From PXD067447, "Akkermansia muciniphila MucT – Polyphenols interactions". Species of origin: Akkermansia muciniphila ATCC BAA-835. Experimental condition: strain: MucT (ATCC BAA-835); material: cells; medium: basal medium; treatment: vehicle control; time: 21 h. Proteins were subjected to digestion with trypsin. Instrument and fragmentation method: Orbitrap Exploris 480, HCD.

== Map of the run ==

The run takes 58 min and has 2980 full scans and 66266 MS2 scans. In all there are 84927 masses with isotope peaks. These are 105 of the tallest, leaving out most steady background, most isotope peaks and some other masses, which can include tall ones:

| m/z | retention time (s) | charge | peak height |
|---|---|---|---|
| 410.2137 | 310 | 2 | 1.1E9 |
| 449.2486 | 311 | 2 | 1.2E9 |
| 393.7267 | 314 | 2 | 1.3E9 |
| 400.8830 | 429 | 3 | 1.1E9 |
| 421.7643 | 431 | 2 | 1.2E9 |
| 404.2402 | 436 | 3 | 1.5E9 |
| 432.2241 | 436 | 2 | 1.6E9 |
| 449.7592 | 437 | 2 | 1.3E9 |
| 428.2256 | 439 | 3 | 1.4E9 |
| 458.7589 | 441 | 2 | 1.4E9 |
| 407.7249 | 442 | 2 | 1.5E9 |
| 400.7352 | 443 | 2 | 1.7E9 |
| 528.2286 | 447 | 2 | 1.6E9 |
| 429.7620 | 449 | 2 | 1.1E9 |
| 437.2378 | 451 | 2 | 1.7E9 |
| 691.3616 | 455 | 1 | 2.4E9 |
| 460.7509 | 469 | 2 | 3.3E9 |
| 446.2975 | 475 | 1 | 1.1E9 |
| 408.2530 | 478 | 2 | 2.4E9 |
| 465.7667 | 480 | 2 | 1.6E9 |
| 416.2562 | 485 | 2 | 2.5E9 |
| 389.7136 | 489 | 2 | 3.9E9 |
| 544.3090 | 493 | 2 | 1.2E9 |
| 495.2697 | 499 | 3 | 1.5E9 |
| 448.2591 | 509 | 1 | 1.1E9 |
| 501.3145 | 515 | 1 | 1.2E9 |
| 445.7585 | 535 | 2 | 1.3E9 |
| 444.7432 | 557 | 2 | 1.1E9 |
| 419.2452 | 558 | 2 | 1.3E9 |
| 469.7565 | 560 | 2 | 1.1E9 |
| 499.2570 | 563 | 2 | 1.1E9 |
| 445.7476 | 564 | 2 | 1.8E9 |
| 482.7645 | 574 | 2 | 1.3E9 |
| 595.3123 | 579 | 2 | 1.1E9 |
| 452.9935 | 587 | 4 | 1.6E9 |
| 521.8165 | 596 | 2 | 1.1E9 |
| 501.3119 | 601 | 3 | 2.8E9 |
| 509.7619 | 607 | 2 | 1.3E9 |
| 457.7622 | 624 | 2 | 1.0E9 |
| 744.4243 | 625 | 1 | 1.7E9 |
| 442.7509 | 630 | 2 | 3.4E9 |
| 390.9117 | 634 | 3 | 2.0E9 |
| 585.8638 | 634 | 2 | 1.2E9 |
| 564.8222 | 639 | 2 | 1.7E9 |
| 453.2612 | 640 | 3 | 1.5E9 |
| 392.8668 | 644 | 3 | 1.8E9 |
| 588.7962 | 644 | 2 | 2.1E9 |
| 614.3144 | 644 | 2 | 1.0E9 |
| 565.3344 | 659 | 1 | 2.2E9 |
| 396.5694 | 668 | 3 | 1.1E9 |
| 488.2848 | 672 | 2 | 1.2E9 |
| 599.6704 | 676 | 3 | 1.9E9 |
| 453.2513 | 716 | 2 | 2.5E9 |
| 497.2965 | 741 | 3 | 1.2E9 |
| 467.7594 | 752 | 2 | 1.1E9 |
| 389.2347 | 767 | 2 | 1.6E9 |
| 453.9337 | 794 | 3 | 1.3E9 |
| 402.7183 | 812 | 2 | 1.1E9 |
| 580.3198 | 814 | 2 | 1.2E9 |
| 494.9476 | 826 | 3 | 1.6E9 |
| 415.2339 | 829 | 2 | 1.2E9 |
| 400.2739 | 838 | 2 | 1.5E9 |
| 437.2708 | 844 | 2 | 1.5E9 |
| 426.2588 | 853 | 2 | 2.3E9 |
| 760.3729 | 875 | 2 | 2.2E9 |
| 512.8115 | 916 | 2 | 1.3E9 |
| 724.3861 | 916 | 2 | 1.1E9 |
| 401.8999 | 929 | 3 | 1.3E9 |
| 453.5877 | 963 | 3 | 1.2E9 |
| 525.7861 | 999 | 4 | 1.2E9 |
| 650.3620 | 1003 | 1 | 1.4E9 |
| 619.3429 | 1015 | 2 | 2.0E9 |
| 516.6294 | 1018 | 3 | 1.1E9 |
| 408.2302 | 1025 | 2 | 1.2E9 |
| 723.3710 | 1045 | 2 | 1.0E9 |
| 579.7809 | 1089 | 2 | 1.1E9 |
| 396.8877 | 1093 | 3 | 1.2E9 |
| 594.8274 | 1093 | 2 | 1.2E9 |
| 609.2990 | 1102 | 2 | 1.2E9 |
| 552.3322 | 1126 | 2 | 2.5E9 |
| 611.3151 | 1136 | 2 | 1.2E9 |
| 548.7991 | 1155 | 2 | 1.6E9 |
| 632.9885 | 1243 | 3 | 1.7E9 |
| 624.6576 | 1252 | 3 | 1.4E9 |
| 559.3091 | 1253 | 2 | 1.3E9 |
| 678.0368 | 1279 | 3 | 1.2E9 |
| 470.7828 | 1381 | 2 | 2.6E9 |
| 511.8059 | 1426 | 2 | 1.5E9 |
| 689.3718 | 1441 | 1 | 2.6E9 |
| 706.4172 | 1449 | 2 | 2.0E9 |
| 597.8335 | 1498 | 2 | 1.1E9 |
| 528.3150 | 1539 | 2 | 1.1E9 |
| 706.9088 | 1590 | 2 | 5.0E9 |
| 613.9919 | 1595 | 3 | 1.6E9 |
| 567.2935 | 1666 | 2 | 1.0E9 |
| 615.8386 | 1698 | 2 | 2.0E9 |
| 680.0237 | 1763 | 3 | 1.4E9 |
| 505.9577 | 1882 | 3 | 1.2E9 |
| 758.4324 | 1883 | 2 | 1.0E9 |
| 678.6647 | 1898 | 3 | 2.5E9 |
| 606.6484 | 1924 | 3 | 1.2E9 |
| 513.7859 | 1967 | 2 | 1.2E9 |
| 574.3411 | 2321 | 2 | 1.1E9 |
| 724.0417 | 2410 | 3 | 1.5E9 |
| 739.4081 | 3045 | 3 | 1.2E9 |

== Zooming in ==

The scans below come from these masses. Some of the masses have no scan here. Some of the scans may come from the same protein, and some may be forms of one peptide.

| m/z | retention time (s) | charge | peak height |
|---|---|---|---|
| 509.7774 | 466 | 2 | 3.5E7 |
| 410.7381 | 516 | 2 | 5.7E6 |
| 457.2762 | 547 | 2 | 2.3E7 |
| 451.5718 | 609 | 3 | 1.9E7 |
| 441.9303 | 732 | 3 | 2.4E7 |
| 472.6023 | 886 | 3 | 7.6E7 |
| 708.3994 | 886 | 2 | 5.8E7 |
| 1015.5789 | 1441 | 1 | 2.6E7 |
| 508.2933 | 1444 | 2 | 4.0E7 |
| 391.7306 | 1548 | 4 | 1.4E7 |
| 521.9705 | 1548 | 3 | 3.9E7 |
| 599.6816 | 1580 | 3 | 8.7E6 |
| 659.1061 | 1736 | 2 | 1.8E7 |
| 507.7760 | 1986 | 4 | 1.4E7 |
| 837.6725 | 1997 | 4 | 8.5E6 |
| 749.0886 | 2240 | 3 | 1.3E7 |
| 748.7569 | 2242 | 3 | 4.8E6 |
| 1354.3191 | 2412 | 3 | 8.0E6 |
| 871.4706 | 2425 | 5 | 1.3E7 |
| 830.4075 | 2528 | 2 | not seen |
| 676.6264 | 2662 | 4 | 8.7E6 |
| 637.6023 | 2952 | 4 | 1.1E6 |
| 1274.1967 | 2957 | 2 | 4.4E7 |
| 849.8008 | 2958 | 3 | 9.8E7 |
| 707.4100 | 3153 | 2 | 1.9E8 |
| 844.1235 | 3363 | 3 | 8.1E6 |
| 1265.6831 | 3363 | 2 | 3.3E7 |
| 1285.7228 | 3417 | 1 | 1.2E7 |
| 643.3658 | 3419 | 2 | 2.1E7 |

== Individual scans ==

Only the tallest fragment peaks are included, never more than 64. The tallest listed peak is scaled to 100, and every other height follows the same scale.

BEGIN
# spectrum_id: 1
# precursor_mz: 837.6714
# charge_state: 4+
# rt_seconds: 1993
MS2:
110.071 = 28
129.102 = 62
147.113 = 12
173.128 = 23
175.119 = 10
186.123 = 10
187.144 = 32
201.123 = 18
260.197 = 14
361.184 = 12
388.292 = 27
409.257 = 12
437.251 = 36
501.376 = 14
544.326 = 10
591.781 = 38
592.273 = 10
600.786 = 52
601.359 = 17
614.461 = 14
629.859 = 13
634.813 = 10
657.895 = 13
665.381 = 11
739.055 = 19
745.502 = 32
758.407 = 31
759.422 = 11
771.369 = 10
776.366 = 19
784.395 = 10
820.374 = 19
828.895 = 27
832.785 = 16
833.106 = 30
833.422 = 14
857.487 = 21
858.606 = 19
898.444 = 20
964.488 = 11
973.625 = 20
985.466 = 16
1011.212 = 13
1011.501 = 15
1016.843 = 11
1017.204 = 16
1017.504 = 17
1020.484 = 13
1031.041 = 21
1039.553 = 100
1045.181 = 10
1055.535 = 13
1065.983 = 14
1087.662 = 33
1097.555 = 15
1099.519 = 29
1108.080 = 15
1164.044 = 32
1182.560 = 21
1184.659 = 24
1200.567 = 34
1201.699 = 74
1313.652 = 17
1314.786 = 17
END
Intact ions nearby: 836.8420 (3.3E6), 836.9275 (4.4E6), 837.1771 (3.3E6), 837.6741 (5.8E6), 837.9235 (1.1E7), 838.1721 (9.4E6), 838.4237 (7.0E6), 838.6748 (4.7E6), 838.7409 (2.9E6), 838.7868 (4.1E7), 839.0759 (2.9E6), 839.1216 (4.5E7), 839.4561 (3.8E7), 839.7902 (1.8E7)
Peak labels: none made
Call: no peptide assigned

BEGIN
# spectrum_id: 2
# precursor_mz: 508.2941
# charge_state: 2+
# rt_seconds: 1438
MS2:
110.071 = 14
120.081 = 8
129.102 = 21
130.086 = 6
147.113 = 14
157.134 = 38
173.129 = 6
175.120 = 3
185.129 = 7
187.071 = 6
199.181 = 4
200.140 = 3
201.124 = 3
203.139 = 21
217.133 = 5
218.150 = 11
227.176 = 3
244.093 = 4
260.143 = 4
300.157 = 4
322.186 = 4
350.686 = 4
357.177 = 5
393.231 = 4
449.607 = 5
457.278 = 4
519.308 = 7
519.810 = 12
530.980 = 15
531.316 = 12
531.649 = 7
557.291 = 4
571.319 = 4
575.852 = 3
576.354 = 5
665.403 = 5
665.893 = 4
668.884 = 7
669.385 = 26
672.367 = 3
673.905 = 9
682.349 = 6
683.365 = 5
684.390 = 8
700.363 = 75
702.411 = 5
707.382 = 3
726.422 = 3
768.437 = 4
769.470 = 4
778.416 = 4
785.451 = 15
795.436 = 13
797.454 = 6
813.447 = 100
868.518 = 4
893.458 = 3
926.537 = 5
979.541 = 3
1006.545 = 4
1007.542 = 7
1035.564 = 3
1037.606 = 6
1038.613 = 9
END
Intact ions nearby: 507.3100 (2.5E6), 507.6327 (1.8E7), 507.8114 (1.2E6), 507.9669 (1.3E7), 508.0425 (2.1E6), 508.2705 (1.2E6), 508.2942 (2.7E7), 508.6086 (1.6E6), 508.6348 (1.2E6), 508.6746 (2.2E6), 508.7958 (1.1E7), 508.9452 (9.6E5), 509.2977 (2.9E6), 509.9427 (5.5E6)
Peak labels: {"y2 +LA": 203.139, "b4": 457.278, "b6 +GG": 571.319, "b7 +E": 700.363, "b7++": 350.686, "b8 +L": 813.447, "b9 +L": 926.537, "y2-H2O": 185.129, "b7-H2O": 682.349, "b8-H2O": 795.436, "a7": 672.367, "a8": 785.451, "internal-GGE": 244.093, "internal-GEL": 300.157, "internal-IGGE": 357.177}
Call: KQSIGGELLA (confident)
Source protein: Small ribosomal subunit protein uS8 (rpsH, B2UQM4)

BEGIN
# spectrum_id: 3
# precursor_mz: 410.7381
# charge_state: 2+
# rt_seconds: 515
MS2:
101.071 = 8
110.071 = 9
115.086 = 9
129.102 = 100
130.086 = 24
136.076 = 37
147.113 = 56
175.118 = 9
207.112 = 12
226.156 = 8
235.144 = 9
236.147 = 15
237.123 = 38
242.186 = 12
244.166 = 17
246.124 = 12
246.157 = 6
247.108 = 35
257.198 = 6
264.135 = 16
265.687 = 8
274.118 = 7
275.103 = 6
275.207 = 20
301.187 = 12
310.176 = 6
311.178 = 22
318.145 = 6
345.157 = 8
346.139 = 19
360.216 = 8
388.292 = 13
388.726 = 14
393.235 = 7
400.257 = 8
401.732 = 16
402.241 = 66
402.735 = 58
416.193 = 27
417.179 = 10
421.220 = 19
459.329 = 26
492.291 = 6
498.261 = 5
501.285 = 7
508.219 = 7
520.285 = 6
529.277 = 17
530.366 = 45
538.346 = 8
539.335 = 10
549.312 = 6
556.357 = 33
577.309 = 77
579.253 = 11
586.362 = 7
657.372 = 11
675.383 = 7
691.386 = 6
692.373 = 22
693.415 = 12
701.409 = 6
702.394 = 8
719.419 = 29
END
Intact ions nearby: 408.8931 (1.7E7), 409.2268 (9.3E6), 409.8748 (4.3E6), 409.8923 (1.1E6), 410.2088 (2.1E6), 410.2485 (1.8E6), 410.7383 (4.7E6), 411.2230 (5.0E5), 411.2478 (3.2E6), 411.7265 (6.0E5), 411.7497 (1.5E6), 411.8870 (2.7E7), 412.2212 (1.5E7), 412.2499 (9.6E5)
Peak labels: {"y1 +K": 147.113, "y2 +P": 244.166, "y3 +G": 301.187, "y4 +V": 400.257, "y5 +R": 556.357, "y6 +Y": 719.419, "y6++": 360.216, "b3 +TYR": 421.220, "b4 +V": 520.285, "b5 +G": 577.309, "y1-H2O": 129.102, "y1-NH3": 130.086, "y2-H2O": 226.156, "y5-NH3": 539.335, "y6-NH3": 702.394, "b2-H2O": 247.108, "a2": 237.123, "a4": 492.291, "a5": 549.312, "p-H2O++": 401.732, "imm. Y": 136.076}
Call: TYRVGPK (confident)
Source protein: PBCV-specific basic adaptor domain-containing protein (CXT95_01205, A0A2N8I2G3)

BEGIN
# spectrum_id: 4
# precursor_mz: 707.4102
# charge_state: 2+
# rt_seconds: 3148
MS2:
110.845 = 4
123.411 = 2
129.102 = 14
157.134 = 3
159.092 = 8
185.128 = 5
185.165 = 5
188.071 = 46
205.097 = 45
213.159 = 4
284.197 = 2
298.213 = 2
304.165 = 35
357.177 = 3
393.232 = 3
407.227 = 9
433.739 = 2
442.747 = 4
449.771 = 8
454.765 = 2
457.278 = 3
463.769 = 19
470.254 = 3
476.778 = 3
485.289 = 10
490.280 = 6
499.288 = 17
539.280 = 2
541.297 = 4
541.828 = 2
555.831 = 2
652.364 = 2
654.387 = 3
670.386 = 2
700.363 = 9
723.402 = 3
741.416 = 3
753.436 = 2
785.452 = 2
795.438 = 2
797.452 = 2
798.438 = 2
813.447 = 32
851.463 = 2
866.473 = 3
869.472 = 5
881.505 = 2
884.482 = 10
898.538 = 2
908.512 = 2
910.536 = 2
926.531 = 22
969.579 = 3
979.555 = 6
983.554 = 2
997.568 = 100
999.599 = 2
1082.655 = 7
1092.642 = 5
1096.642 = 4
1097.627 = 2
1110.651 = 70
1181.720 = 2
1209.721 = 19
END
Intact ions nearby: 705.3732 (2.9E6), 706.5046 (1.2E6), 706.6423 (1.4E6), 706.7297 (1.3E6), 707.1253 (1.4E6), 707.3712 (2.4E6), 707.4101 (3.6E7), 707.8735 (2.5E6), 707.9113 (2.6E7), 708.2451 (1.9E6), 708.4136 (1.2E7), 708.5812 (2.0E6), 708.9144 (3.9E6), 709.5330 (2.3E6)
Compared with scan 2, this peptide measures about 398.23 Da heavier. Recurring here: scan 2's b4, b7, b8 and b9.
Peak labels: {"y1 +W": 205.097, "y2 +V": 304.165, "b4": 457.278, "b7 +GGE": 700.363, "b8 +L": 813.447, "b8++": 407.227, "b9 +L": 926.531, "b9++": 463.769, "b10 +A": 997.568, "b10++": 499.288, "b11 +L": 1110.651, "b11++": 555.831, "b12 +V": 1209.721, "b8-H2O": 795.438, "b9-H2O": 908.512, "b9-H2O++": 454.765, "b10-H2O": 979.555, "b10-H2O++": 490.280, "b11-H2O": 1092.642, "a8": 785.452, "a9": 898.538, "a10": 969.579, "a11": 1082.655, "a12": 1181.720, "internal-LA-CO": 157.134, "internal-LA": 185.128, "internal-LV-CO": 185.165, "internal-LV": 213.159, "internal-ALV": 284.197, "internal-LLA": 298.213, "internal-IGGE": 357.177, "imm. W": 159.092}
Call: KQSIGGELLALVW (confident)
Source protein: Small ribosomal subunit protein uS8 (rpsH, B2UQM4)

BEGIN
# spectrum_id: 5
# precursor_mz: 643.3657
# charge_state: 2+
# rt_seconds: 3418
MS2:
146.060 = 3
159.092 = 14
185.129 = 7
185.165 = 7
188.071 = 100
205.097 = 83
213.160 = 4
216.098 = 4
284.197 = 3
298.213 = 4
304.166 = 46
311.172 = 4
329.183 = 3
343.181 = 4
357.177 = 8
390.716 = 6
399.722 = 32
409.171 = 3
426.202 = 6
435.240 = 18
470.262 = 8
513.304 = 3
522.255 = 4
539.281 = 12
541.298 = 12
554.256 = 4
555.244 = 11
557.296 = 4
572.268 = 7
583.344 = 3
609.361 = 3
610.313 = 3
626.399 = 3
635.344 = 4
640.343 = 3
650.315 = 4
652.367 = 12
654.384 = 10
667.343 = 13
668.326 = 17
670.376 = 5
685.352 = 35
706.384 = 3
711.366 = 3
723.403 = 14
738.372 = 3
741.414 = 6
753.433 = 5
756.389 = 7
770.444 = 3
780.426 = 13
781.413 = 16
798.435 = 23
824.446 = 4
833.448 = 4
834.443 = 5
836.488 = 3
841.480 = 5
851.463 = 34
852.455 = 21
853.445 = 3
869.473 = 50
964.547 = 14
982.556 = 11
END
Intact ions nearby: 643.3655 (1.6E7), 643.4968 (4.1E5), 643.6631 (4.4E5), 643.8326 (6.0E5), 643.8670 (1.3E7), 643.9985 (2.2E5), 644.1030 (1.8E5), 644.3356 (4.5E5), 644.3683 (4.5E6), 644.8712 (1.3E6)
Relative to scan 4, the neutral mass is about 128.09 Da lighter. Shared peaks include that scan's y1 and y2. Moved by the same mass: scan 4's b4 to 329.183 (b3 here), b7 to 572.268 (b6 here), b8 to 685.352 (b7 here), b9 to 798.435 (b8 here), b10 to 869.473 (b9 here).
Peak labels: {"y1 +W": 205.097, "y2 +V": 304.166, "b2 +QS": 216.098, "b3 +I": 329.183, "b6 +GGE": 572.268, "b7 +L": 685.352, "b8 +L": 798.435, "b9 +A": 869.473, "b10 +L": 982.556, "b3-H2O": 311.172, "b5-NH3": 426.202, "b6-H2O": 554.256, "b6-NH3": 555.244, "b7-H2O": 667.343, "b7-NH3": 668.326, "b8-H2O": 780.426, "b8-NH3": 781.413, "b9-H2O": 851.463, "b9-NH3": 852.455, "b10-H2O": 964.547, "a8": 770.444, "a9": 841.480, "internal-LA": 185.129, "internal-LV-CO": 185.165, "internal-LV": 213.160, "internal-ALV": 284.197, "internal-LLA": 298.213, "internal-IGGE": 357.177, "imm. W": 159.092}
Call: QSIGGELLALVW (confident)
Source protein: Small ribosomal subunit protein uS8 (rpsH, B2UQM4)

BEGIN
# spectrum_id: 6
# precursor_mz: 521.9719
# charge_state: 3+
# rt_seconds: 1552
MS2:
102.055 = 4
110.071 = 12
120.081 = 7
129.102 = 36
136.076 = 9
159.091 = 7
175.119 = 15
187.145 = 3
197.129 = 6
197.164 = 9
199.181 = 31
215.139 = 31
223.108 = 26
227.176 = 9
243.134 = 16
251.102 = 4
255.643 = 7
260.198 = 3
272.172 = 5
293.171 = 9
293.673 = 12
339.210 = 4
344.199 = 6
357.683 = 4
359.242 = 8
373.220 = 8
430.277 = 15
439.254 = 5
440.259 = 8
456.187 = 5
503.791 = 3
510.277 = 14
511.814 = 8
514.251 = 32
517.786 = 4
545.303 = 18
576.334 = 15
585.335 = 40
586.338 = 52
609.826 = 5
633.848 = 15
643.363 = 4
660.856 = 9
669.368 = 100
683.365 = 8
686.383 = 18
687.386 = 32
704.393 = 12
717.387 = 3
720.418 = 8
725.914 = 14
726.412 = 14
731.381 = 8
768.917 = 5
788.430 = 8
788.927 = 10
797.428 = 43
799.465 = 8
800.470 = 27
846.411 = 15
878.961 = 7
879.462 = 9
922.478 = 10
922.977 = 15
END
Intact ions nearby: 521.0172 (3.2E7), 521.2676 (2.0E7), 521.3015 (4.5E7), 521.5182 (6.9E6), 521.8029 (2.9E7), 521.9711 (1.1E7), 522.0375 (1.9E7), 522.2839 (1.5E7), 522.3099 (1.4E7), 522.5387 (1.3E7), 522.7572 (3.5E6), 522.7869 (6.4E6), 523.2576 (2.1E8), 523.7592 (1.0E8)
Peak labels: {"y1 +R": 175.119, "y9++": 511.814, "y10++ +E": 576.334, "y11++ +D": 633.848, "y12++ +A": 669.368, "y13++ +I": 725.914, "b2 +LI": 227.176, "y12-NH3++": 660.856, "b13-H2O++": 686.383, "a2": 199.181, "imm. E": 102.055, "imm. H": 110.071, "y13++ 13C": 726.412}
Call: LIADEAALSVIHRR (confident)
Source protein: Extracellular solute-binding protein family 5 (Amuc_1853, B2UN56)
Probable co-eluting peptide: ELITPELAR/2 at m/z 521.30, with b2 243.134, y3 359.242, y5 585.335, b6 683.365, y7 799.465

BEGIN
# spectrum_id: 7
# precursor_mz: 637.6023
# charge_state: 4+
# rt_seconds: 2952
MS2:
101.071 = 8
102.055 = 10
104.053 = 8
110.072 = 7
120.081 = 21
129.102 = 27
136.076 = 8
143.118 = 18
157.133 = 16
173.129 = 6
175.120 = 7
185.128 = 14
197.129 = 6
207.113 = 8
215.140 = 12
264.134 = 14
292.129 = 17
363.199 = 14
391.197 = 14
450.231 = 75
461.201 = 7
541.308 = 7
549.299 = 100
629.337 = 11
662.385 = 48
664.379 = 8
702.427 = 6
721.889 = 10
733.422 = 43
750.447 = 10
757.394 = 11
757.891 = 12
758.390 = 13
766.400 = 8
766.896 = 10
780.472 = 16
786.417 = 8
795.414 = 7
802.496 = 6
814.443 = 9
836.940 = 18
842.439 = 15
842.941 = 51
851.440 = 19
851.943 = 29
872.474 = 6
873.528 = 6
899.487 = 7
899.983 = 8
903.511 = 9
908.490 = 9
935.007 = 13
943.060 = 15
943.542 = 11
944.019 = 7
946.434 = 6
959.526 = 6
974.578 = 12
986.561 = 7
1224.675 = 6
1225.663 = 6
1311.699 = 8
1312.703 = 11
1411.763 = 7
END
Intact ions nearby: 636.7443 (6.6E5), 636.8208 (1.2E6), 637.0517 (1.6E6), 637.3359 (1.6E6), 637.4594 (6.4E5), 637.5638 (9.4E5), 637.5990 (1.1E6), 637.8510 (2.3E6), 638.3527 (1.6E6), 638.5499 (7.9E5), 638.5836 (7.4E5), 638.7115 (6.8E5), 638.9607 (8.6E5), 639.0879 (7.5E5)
Peak labels: {"y1 +R": 175.120, "y3 +TS": 363.199, "y4 +S": 450.231, "y5 +V": 549.299, "y6 +I": 662.385, "y7 +A": 733.422, "b2 +QY": 292.129, "b3 +V": 391.197, "b14++": 766.400, "b16++ +LG": 851.440, "b4-NH3": 461.201, "b14-H2O++": 757.394, "b16-H2O++": 842.439, "b16-NH3++": 842.941, "b17-NH3++": 899.487, "a1": 101.071, "a2": 264.134, "internal-IA-CO": 157.133, "internal-IA": 185.128, "imm. E": 102.055, "imm. Y": 136.076, "b14-H2O++ 13C": 757.891, "b14-H2O++ 13C2": 758.390, "b14++ 13C": 766.896, "b16++ 13C": 851.943, "b17-NH3++ 13C": 899.983}
Call: QYVSSEDIPRVLSGLGIAIVSTSR (fairly confident)
Source protein: Small ribosomal subunit protein uS8 (rpsH, B2UQM4)

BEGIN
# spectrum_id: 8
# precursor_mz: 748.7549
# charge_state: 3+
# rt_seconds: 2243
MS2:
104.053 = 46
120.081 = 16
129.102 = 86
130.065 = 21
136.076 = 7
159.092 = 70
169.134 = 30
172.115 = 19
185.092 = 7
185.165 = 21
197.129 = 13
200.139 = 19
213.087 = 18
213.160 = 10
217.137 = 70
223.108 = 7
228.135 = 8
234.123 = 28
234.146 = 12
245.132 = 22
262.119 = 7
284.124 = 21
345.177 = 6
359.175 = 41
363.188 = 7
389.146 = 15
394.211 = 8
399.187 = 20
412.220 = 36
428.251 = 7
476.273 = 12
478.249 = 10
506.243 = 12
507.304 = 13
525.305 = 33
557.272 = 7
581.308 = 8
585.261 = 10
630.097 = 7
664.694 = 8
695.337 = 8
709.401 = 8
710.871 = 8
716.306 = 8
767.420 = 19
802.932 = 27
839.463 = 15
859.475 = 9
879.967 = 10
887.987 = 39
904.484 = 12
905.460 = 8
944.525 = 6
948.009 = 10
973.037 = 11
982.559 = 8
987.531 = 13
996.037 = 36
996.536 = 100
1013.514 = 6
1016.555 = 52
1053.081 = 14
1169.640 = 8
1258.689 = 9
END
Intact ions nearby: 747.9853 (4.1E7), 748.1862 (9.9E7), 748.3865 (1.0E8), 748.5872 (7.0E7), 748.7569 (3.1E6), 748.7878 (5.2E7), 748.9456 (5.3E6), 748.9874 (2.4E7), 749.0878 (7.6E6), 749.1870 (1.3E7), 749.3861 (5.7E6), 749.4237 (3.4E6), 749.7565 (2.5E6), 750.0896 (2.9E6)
Peak labels: {"y14++": 710.871, "y15++ +I": 767.420, "y16++ +A": 802.932, "y17++ +I": 859.475, "y18++ +G": 887.987, "y19++ +L": 944.525, "y20++ +G": 973.037, "y21++ +S": 1016.555, "b2 +VL": 213.160, "y7-NH3++": 359.175, "a2": 185.165, "internal-GLG": 228.135, "imm. M": 104.053}
Call: VLSGLGIAIVSTSRGVMTGAQAR (fairly confident)
Source protein: Small ribosomal subunit protein uS8 (rpsH, B2UQM4)

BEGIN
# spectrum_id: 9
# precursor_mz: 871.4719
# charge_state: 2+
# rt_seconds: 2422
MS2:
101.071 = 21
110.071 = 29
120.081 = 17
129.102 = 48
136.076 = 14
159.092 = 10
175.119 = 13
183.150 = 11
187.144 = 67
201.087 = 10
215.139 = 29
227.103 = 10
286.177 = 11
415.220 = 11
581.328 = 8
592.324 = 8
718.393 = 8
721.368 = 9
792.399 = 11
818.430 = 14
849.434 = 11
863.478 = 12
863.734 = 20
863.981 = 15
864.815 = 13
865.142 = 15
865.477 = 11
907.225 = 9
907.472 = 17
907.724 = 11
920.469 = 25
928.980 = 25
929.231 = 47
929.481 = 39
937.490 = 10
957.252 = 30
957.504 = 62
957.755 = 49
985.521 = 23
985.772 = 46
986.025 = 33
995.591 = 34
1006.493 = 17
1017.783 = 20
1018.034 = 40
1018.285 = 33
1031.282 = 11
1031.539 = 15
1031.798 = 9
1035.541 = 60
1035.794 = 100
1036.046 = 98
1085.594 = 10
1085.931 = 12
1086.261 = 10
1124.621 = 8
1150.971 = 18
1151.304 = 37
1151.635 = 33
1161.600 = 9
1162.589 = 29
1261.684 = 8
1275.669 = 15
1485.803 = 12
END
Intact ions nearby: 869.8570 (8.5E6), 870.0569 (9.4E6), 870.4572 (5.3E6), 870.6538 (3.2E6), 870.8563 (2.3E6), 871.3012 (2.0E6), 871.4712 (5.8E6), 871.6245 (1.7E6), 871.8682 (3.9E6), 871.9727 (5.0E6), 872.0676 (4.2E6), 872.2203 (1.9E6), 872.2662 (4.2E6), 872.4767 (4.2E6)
Peak labels: {"y1 +R": 175.119, "y9": 1006.493, "y11 +GV": 1162.589, "y12 +L": 1275.669, "y14 +PI": 1485.803, "a2": 101.071, "imm. W": 159.092}
Call: GAQPILGVSWDLSSVGR (fairly confident)
Source protein: Zinc metalloprotease (Amuc_1558, B2ULJ2)

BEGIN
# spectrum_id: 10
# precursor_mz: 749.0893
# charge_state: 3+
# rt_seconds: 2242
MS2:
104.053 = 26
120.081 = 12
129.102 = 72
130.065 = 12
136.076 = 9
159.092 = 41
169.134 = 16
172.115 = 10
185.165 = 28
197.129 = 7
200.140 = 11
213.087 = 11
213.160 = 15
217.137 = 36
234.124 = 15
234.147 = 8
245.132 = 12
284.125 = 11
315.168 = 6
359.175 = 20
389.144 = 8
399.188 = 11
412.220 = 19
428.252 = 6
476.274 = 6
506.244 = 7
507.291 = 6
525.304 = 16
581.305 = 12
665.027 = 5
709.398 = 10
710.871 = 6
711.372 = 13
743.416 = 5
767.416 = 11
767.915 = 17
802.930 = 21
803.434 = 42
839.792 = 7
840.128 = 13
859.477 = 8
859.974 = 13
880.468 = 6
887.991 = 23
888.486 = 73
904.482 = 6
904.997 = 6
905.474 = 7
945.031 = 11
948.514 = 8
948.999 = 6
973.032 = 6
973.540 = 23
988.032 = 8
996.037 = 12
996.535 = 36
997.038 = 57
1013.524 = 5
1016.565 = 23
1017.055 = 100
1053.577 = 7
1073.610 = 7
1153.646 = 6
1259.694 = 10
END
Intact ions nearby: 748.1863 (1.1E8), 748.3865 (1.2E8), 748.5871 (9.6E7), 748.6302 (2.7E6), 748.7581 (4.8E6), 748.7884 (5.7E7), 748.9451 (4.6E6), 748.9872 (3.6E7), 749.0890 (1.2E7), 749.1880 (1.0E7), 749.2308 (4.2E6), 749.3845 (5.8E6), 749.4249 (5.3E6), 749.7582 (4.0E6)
Peak labels: {"y14++": 710.871, "y15++ +I": 767.416, "y16++ +A": 802.930, "y17++ +I": 859.477, "y18++ +G": 887.991, "y20++ +GL": 973.032, "y21++ +S": 1016.565, "b2 +VL": 213.160, "y7-NH3++": 359.175, "a2": 185.165, "imm. M": 104.053, "y14++ 13C": 711.372, "y15++ 13C": 767.915, "y16++ 13C": 803.434, "y17++ 13C": 859.974, "y18++ 13C": 888.486, "y20++ 13C": 973.540}
Call: VLSGLGIAIVSTSRGVMTGAQAR isolated at M+1 (fairly confident); VLSGLGIAIVSTSRGVMTGAQ(+0.98)AR (doubtful)
Source protein: Small ribosomal subunit protein uS8 (rpsH, B2UQM4)

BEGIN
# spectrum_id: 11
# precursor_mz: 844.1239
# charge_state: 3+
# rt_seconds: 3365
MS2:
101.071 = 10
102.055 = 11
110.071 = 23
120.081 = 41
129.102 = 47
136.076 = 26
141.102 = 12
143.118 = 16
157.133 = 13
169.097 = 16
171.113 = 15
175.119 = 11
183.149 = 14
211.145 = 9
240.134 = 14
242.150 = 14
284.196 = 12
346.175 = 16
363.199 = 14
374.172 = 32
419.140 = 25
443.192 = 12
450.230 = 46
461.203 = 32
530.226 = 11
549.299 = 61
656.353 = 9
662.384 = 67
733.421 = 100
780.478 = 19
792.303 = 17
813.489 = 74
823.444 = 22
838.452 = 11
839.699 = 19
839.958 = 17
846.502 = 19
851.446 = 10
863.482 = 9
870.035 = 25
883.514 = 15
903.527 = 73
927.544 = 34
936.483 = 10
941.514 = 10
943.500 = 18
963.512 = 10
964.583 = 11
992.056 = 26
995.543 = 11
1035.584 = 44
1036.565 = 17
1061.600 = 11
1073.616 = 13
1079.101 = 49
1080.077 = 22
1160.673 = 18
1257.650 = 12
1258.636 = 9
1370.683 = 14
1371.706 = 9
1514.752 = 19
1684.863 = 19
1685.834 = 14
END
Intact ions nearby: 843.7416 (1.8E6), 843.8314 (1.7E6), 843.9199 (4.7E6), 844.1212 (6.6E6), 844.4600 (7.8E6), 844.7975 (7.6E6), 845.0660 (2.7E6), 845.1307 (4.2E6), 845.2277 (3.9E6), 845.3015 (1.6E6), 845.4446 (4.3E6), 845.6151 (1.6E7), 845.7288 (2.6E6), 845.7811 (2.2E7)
Compared with scan 7, this peptide measures about 17.03 Da lighter. The peaks in common include scan 7's y1, y3, y4, y5, y6 and y7. Moved by the same mass: that scan's b3 to 374.172.
Peak labels: {"y1 +R": 175.119, "y3 +TS": 363.199, "y4 +S": 450.230, "y5 +V": 549.299, "y6 +I": 662.384, "y7 +A": 733.421, "y8 +I": 846.502, "y9 +G": 903.527, "y12 +SGL": 1160.673, "y16++": 813.489, "y17++ +I": 870.035, "y18++ +D": 927.544, "y19++ +E": 992.056, "y20++ +S": 1035.584, "y21++ +S": 1079.101, "b3 +(-17.03)-QYV": 374.172, "b4 +S": 461.203, "b7 +SED": 792.303, "b14": 1514.752, "b16 +LG": 1684.863, "b4-H2O": 443.192, "b5-H2O": 530.226, "a3": 346.175, "p-NH3+++": 838.452, "internal-GL-CO": 143.118, "internal-GL": 171.113, "internal-IP-CO": 183.149, "internal-IP": 211.145, "internal-GIA": 242.150, "internal-LGI": 284.196, "internal-SSED": 419.140, "imm. Q": 101.071, "imm. E": 102.055, "imm. Y": 136.076}
Call: (-17.03)-QYVSSEDIPRVLSGLGIAIVSTSR (confident)
Source protein: Small ribosomal subunit protein uS8 (rpsH, B2UQM4)

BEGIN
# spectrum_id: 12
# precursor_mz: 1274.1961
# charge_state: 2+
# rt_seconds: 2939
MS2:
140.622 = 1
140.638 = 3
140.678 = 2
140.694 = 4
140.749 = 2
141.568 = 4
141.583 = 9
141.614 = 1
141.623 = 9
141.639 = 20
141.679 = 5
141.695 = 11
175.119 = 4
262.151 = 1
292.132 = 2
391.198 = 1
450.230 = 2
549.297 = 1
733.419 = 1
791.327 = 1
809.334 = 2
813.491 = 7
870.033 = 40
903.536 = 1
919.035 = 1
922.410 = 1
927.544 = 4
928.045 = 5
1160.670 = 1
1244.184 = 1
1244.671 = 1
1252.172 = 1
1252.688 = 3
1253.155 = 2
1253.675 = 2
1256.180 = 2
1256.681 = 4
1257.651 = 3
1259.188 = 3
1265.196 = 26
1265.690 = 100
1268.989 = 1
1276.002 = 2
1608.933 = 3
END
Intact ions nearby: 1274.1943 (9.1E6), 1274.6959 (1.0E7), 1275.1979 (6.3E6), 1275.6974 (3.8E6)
Same neutral mass as scan 7, at another charge and at about the same time. The peaks in common include scan 7's b2, b3, y1, y4, y5 and y7.
Peak labels: {"y1 +R": 175.119, "y2 +S": 262.151, "y4 +ST": 450.230, "y5 +V": 549.297, "y7 +AI": 733.419, "y9 +GI": 903.536, "y12 +SGL": 1160.670, "y16++": 813.491, "y17++ +I": 870.033, "y18++ +D": 927.544, "b2 +QY": 292.132, "b3 +V": 391.198, "b7": 809.334, "b8 +I": 922.410, "y16-NH3": 1608.933, "y18-NH3++": 919.035, "b7-H2O": 791.327, "p-H2O++": 1265.196, "p-NH3++": 1265.690, "y18++ 13C": 928.045}
Call: QYVSSEDIPRVLSGLGIAIVSTSR (confident)
Source protein: Small ribosomal subunit protein uS8 (rpsH, B2UQM4)

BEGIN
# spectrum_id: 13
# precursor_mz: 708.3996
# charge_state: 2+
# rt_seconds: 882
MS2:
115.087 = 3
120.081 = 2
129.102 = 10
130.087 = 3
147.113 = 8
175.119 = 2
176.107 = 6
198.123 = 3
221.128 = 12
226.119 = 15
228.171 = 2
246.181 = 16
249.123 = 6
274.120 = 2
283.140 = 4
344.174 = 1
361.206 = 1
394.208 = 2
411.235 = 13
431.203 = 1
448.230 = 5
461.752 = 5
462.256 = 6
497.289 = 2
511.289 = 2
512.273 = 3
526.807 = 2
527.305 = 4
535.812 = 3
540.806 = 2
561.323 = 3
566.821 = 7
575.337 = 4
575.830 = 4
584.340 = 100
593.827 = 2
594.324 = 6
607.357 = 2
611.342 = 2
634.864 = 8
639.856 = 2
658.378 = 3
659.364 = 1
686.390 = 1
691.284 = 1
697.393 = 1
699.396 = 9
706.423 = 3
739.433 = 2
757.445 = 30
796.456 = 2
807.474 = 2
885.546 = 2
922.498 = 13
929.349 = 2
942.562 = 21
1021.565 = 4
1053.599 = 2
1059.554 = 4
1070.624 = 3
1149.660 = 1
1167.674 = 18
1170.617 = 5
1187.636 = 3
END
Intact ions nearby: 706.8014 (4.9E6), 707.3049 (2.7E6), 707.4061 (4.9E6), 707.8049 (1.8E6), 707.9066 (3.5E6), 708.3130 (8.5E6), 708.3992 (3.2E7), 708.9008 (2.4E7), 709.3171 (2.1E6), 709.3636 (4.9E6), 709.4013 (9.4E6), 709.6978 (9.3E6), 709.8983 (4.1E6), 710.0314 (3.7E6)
Peak labels: {"y1 +K": 147.113, "y2 +V": 246.181, "y3 +D": 361.206, "y4 +T": 462.256, "y5 +V": 561.323, "y7 +PV": 757.445, "y8 +K": 885.546, "y9 +G": 942.562, "y10 +Q": 1070.624, "y10++": 535.812, "y11 +P": 1167.674, "y11++": 584.340, "y12++ +T": 634.864, "b2 +FT": 249.123, "b11": 1170.617, "y1-H2O": 129.102, "y1-NH3": 130.087, "y2-H2O": 228.171, "y7-H2O": 739.433, "y10-NH3": 1053.599, "y10-H2O++": 526.807, "y10-NH3++": 527.305, "y11-H2O": 1149.660, "y11-H2O++": 575.337, "y11-NH3++": 575.830, "a2": 221.128, "p-H2O++": 699.396, "internal-PQ-CO": 198.123, "internal-PQ": 226.119, "internal-PQG": 283.140, "internal-PQGK": 411.235, "internal-PVVTD": 512.273, "internal-PQGKPV": 607.357, "internal-PVVTDV": 611.342, "imm. F": 120.081}
Call: FTPQGKPVVTDVK (confident)
Source protein: Small ribosomal subunit protein uS8 (rpsH, B2UQM4)

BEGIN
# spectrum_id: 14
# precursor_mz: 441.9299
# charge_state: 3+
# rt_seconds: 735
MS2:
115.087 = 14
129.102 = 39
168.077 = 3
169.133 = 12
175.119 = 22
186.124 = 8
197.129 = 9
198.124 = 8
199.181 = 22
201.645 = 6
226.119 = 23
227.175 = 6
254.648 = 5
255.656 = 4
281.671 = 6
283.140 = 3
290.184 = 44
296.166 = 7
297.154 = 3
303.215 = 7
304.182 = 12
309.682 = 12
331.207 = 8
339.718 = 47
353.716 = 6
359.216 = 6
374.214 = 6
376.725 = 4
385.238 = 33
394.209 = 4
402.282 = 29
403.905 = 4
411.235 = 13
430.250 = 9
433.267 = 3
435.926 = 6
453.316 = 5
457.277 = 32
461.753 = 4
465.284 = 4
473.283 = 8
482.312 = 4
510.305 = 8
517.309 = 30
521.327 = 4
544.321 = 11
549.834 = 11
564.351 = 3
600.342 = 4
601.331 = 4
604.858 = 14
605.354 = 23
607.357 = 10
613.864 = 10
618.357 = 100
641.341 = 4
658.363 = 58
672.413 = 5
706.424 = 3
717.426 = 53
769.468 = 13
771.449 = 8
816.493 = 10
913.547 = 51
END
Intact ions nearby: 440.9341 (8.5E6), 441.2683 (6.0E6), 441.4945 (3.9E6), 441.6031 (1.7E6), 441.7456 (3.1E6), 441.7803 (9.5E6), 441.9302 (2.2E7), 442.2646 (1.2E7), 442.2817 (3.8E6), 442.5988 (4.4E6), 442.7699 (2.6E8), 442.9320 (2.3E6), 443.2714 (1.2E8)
Peak labels: {"y1 +R": 175.119, "y2 +K": 303.215, "y3 +V": 402.282, "y3++": 201.645, "y4 +D": 517.309, "y5 +T": 618.357, "y5++": 309.682, "y6 +V": 717.426, "y6++": 359.216, "y7 +V": 816.493, "y8 +P": 913.547, "y8++": 457.277, "y9++ +K": 521.327, "y10++ +G": 549.834, "y11++ +Q": 613.864, "b2 +PQ": 226.119, "b3 +G": 283.140, "b4 +K": 411.235, "b5++ +P": 254.648, "b6 +V": 607.357, "b6++": 304.182, "b7 +V": 706.424, "b7++": 353.716, "b9++ +TD": 461.753, "y5-H2O": 600.342, "y5-NH3": 601.331, "y11-H2O++": 604.858, "y11-NH3++": 605.354, "b4-NH3": 394.209, "a2": 198.124, "p-H2O+++": 435.926, "internal-PV-CO": 169.133, "internal-GK": 186.124, "internal-PV": 197.129}
Call: PQGKPVVTDVKR (confident)
Source protein: Small ribosomal subunit protein uS8 (rpsH, B2UQM4)

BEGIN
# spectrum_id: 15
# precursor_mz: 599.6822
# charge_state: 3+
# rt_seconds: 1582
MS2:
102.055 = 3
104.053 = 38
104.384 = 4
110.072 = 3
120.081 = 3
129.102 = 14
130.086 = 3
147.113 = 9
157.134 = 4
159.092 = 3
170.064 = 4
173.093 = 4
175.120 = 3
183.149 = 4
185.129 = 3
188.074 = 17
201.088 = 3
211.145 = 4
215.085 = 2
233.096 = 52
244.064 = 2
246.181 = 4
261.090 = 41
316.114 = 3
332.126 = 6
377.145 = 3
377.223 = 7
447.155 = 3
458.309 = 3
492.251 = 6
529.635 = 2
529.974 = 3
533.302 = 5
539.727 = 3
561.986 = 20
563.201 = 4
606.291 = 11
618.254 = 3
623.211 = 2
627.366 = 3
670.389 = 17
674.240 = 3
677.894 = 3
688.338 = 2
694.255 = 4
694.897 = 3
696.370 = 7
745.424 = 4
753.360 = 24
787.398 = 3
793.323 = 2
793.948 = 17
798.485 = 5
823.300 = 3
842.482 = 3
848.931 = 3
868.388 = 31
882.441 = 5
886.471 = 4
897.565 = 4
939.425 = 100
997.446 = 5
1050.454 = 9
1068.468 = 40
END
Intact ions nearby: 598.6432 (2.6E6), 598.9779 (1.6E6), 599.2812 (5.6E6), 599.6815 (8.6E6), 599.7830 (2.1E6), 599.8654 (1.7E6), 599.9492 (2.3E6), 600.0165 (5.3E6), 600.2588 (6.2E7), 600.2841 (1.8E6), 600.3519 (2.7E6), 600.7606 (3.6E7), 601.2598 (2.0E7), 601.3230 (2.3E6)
Peak labels: {"y1 +R": 175.120, "y4 +GII": 458.309, "y6 +PD": 670.389, "y7 +K": 798.485, "y13++": 694.897, "y14++ +T": 745.424, "y15++ +P": 793.948, "y15+++": 529.635, "y16++ +P": 842.482, "y16+++": 561.986, "b2 +IP": 211.145, "a2": 183.149, "y15+++ 13C": 529.974}
Call: IPPTTGAYVVKPDGIIR (fairly confident)
Source protein: Extracellular solute-binding protein family 5 (Amuc_1853, B2UN56)
Probable co-eluting peptide: MEADFNDMVK/2 at m/z 600.26, with y1 147.113, y2 246.181, b2 261.090, b3 332.126, y3 377.223, b4 447.155, y4 492.251, y5 606.291, y6 753.360, b7 823.300, y7 868.388, y8 939.425, y9 1068.468

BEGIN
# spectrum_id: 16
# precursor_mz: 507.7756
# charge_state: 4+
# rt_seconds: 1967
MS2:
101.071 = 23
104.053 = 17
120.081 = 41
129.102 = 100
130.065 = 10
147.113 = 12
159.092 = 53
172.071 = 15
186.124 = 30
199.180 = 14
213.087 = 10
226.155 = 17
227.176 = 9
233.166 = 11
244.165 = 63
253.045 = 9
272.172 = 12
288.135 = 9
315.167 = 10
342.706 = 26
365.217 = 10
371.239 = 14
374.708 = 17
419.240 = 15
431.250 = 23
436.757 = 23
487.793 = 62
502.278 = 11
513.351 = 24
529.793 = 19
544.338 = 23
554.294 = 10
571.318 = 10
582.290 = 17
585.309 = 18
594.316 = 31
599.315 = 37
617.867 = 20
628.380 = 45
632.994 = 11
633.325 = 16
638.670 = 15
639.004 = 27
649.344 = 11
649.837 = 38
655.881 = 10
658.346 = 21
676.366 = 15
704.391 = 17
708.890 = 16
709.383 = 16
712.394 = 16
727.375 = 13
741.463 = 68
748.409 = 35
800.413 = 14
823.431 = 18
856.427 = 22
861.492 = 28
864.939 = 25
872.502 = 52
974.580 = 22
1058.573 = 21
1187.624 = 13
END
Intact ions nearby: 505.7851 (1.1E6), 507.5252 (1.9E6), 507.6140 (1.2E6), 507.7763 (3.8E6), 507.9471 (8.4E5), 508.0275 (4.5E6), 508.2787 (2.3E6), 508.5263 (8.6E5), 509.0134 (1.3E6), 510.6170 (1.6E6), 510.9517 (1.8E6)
Peak labels: none made
Call: not identified
Part of the spectrum fits: IGKEGNLQEWMIDRIPK/4 at m/z 507.53, with y1 147.113, y2 244.165, y4 513.351, b6 599.315, y5 628.380, b7 712.394, y6 741.463, y7 872.502, y9 1187.624

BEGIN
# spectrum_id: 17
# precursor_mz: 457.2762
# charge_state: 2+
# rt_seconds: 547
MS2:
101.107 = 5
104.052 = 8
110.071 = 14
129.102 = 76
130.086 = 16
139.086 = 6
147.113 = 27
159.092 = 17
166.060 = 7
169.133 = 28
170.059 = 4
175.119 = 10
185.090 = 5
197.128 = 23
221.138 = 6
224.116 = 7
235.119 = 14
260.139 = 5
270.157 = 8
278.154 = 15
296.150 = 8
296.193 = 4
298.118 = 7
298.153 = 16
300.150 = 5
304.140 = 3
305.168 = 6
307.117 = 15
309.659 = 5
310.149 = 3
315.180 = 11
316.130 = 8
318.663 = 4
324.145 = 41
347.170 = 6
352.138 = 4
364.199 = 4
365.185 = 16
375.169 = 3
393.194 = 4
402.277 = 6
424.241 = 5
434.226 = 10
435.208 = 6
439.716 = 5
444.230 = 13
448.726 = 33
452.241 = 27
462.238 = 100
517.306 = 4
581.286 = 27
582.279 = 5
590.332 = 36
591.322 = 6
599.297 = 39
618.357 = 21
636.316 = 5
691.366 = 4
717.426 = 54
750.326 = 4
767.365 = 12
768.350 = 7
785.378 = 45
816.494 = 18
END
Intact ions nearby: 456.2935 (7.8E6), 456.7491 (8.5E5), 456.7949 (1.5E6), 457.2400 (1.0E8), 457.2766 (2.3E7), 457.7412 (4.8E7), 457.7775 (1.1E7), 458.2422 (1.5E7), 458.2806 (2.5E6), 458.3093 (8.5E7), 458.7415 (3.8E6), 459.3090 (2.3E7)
Relative to scan 14, this peptide measures about 410.23 Da lighter. The peaks in common include scan 14's y1, y4, y5, y6 and y7. Shifted by that mass: that scan's b6 to 197.128 (b2 here), b7 to 296.193 (b3 here).
Peak labels: {"y1 +R": 175.119, "y4 +DVK": 517.306, "y5 +T": 618.357, "y6 +V": 717.426, "y7 +V": 816.494, "b2 +PV": 197.128, "b3 +V": 296.193, "a2": 169.133, "imm. K": 101.107}
Call: PVVTDVKR (confident)
Source protein: Small ribosomal subunit protein uS8 (rpsH, B2UQM4)

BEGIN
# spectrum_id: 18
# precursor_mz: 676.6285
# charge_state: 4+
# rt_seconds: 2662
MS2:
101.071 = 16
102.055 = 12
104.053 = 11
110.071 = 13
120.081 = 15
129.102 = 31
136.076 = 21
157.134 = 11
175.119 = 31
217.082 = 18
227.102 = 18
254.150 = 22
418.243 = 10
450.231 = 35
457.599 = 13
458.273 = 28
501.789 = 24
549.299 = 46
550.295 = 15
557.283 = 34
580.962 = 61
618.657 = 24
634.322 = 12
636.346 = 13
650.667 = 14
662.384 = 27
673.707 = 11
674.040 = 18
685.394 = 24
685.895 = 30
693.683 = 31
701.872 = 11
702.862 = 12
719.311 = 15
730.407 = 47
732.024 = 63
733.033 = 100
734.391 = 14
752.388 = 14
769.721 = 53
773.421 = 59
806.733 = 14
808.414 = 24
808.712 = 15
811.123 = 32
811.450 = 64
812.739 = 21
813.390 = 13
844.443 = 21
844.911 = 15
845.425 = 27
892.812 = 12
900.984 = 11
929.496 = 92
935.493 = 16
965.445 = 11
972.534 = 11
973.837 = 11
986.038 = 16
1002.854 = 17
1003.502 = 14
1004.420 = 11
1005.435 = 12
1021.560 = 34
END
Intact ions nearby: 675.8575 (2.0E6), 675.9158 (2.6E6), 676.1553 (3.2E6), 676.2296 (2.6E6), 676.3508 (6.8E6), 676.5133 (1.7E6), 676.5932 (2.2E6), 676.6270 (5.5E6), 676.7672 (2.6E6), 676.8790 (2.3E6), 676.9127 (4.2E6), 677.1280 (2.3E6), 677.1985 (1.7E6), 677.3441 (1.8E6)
Against scan 7, the neutral mass is about 156.10 Da heavier. Shared peaks include that scan's y1, y4, y5 and y6. Moved by the same mass, divided by the ion's charge: scan 7's b14++ to 844.443 (b15++ here), b16++ to 929.496 (b17++ here).
Peak labels: {"y1 +R": 175.119, "y4 +STS": 450.231, "y5 +V": 549.299, "y6 +I": 662.384, "b15++": 844.443, "b16++ +L": 900.984, "b17++ +G": 929.496, "b18++ +I": 986.038, "b19++ +A": 1021.560, "imm. Q": 101.071, "imm. E": 102.055, "imm. Y": 136.076}
Call: RQYVSSEDIPRVLSGLGIAIVSTSR (fairly confident)
Source protein: Small ribosomal subunit protein uS8 (rpsH, B2UQM4)

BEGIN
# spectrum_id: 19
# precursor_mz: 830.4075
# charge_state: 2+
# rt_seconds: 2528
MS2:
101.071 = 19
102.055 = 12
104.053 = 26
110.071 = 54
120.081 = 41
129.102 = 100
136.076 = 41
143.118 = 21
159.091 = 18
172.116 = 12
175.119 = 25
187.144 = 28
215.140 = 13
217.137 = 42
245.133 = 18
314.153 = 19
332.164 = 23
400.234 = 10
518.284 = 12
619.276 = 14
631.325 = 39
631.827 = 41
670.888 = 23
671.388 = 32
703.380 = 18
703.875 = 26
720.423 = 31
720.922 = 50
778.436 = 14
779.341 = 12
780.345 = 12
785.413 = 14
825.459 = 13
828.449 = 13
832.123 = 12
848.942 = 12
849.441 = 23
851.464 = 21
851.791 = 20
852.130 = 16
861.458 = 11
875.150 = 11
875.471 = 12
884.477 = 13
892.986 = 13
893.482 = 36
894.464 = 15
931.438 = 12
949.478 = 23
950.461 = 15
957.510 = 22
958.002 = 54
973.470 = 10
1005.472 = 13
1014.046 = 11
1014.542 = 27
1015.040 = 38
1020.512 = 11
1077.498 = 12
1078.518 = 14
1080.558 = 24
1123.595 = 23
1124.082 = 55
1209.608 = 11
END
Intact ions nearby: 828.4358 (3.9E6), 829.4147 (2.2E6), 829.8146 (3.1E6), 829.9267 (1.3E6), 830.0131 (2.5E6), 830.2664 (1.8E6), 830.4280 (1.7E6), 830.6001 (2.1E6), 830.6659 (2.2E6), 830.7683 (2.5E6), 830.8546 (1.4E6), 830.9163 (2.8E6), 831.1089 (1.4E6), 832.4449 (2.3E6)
Peak labels: none made
Call: unassigned

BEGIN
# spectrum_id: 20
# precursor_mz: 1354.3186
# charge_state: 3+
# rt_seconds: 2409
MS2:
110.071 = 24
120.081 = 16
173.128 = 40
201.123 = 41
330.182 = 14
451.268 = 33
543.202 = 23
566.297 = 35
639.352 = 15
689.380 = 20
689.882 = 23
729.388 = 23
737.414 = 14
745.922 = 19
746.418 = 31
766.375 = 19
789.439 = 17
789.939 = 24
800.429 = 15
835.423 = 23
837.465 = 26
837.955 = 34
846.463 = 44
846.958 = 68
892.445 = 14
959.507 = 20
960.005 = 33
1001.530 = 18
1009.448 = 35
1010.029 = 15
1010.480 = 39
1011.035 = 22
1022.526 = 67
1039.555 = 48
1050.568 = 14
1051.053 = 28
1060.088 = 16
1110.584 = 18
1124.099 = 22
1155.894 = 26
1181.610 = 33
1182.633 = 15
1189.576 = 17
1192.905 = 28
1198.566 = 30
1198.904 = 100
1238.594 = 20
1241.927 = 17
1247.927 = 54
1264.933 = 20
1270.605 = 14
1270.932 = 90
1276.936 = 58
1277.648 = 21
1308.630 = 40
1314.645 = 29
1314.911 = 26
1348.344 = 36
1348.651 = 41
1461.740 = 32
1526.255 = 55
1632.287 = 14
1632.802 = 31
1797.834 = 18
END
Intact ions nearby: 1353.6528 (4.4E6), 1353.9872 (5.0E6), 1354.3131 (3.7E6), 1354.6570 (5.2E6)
Peak labels: none made
Call: no peptide assigned

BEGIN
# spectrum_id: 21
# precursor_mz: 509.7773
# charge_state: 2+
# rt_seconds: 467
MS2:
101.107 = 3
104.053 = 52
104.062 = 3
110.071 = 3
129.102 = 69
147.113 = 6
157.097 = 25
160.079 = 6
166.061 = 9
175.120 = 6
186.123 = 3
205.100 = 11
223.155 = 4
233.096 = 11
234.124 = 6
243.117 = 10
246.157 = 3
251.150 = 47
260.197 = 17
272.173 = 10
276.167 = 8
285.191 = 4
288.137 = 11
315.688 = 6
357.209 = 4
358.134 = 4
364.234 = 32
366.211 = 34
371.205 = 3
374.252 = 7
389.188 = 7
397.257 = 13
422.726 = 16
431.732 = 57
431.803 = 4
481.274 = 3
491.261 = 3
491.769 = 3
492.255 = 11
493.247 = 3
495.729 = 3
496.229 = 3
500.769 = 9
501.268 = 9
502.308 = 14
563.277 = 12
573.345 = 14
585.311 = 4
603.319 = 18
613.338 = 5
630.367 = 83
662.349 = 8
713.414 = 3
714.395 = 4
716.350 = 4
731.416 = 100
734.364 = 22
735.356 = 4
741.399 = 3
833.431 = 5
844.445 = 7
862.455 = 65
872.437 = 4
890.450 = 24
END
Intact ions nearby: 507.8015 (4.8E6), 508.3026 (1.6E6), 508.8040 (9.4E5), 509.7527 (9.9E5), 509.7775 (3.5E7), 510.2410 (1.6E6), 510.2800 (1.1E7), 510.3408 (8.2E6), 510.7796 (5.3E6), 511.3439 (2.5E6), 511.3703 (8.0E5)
Peak labels: {"y1 +K": 147.113, "y3 +AR": 374.252, "y4 +Q": 502.308, "y5 +A": 573.345, "y6 +G": 630.367, "y6++": 315.688, "y7 +T": 731.416, "y7++": 366.211, "y8 +M": 862.455, "y8++": 431.732, "b2 +GV": 157.097, "b3 +M": 288.137, "b4 +T": 389.188, "b9": 872.437, "y6-NH3": 613.338, "y7-H2O": 713.414, "y7-NH3": 714.395, "y7-H2O++": 357.209, "y8-H2O": 844.445, "y8-H2O++": 422.726, "a2": 129.102, "p-H2O++": 500.769, "p-NH3++": 501.268, "internal-MT-CO": 205.100, "internal-MT": 233.096, "imm. K": 101.107, "imm. M": 104.053}
Call: GVMTGAQARK (confident)
Source protein: Small ribosomal subunit protein uS8 (rpsH, B2UQM4)

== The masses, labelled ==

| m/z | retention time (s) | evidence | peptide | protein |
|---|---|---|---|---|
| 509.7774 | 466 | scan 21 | GVMTGAQARK | rpsH |
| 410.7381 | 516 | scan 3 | TYRVGPK | PBCV-specific basic adaptor domain-containing protein (A0A2N8I2G3) |
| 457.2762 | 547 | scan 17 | PVVTDVKR | rpsH |
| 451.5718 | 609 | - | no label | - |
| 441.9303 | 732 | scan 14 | PQGKPVVTDVKR | rpsH |
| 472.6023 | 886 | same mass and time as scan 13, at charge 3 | FTPQGKPVVTDVK | rpsH |
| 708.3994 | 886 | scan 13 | FTPQGKPVVTDVK | rpsH |
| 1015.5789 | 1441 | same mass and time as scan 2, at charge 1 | KQSIGGELLA | rpsH |
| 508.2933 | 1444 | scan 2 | KQSIGGELLA | rpsH |
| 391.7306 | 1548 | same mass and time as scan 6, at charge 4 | LIADEAALSVIHRR | Extracellular solute-binding protein family 5 (B2UN56) |
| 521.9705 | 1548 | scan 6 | LIADEAALSVIHRR | Extracellular solute-binding protein family 5 (B2UN56) |
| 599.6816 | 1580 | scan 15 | IPPTTGAYVVKPDGIIR | Extracellular solute-binding protein family 5 (B2UN56) |
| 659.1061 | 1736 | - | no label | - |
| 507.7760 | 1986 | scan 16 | no label | - |
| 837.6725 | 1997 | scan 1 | no label | - |
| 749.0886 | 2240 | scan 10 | VLSGLGIAIVSTSRGVMTGAQAR isolated at M+1 | rpsH |
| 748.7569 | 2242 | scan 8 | VLSGLGIAIVSTSRGVMTGAQAR | rpsH |
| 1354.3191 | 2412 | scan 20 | no label | - |
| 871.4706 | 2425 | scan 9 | GAQPILGVSWDLSSVGR | Zinc metalloprotease (B2ULJ2) |
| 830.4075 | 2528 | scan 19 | no label | - |
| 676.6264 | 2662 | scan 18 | RQYVSSEDIPRVLSGLGIAIVSTSR | rpsH |
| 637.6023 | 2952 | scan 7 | QYVSSEDIPRVLSGLGIAIVSTSR | rpsH |
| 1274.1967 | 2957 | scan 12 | QYVSSEDIPRVLSGLGIAIVSTSR | rpsH |
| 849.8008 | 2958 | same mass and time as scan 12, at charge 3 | QYVSSEDIPRVLSGLGIAIVSTSR | rpsH |
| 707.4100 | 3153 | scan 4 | KQSIGGELLALVW | rpsH |
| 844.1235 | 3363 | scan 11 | (-17.03)-QYVSSEDIPRVLSGLGIAIVSTSR | rpsH |
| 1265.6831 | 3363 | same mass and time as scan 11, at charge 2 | (-17.03)-QYVSSEDIPRVLSGLGIAIVSTSR | rpsH |
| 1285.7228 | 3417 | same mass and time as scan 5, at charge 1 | QSIGGELLALVW | rpsH |
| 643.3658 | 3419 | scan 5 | QSIGGELLALVW | rpsH |

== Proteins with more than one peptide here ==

- Scans 2, 4, 5, 7, 8, 10, 11, 12, 13, 14, 17, 18 and 21: 10 peptides of Small ribosomal subunit protein uS8 (rpsH, B2UQM4). These scans cover residues 67-80 and 87-133 of its 133 residues.
- Scans 6 and 15: 2 peptides of Extracellular solute-binding protein family 5 (Amuc_1853, B2UN56). These scans cover residues 85-98 and 299-315 of its 734 residues.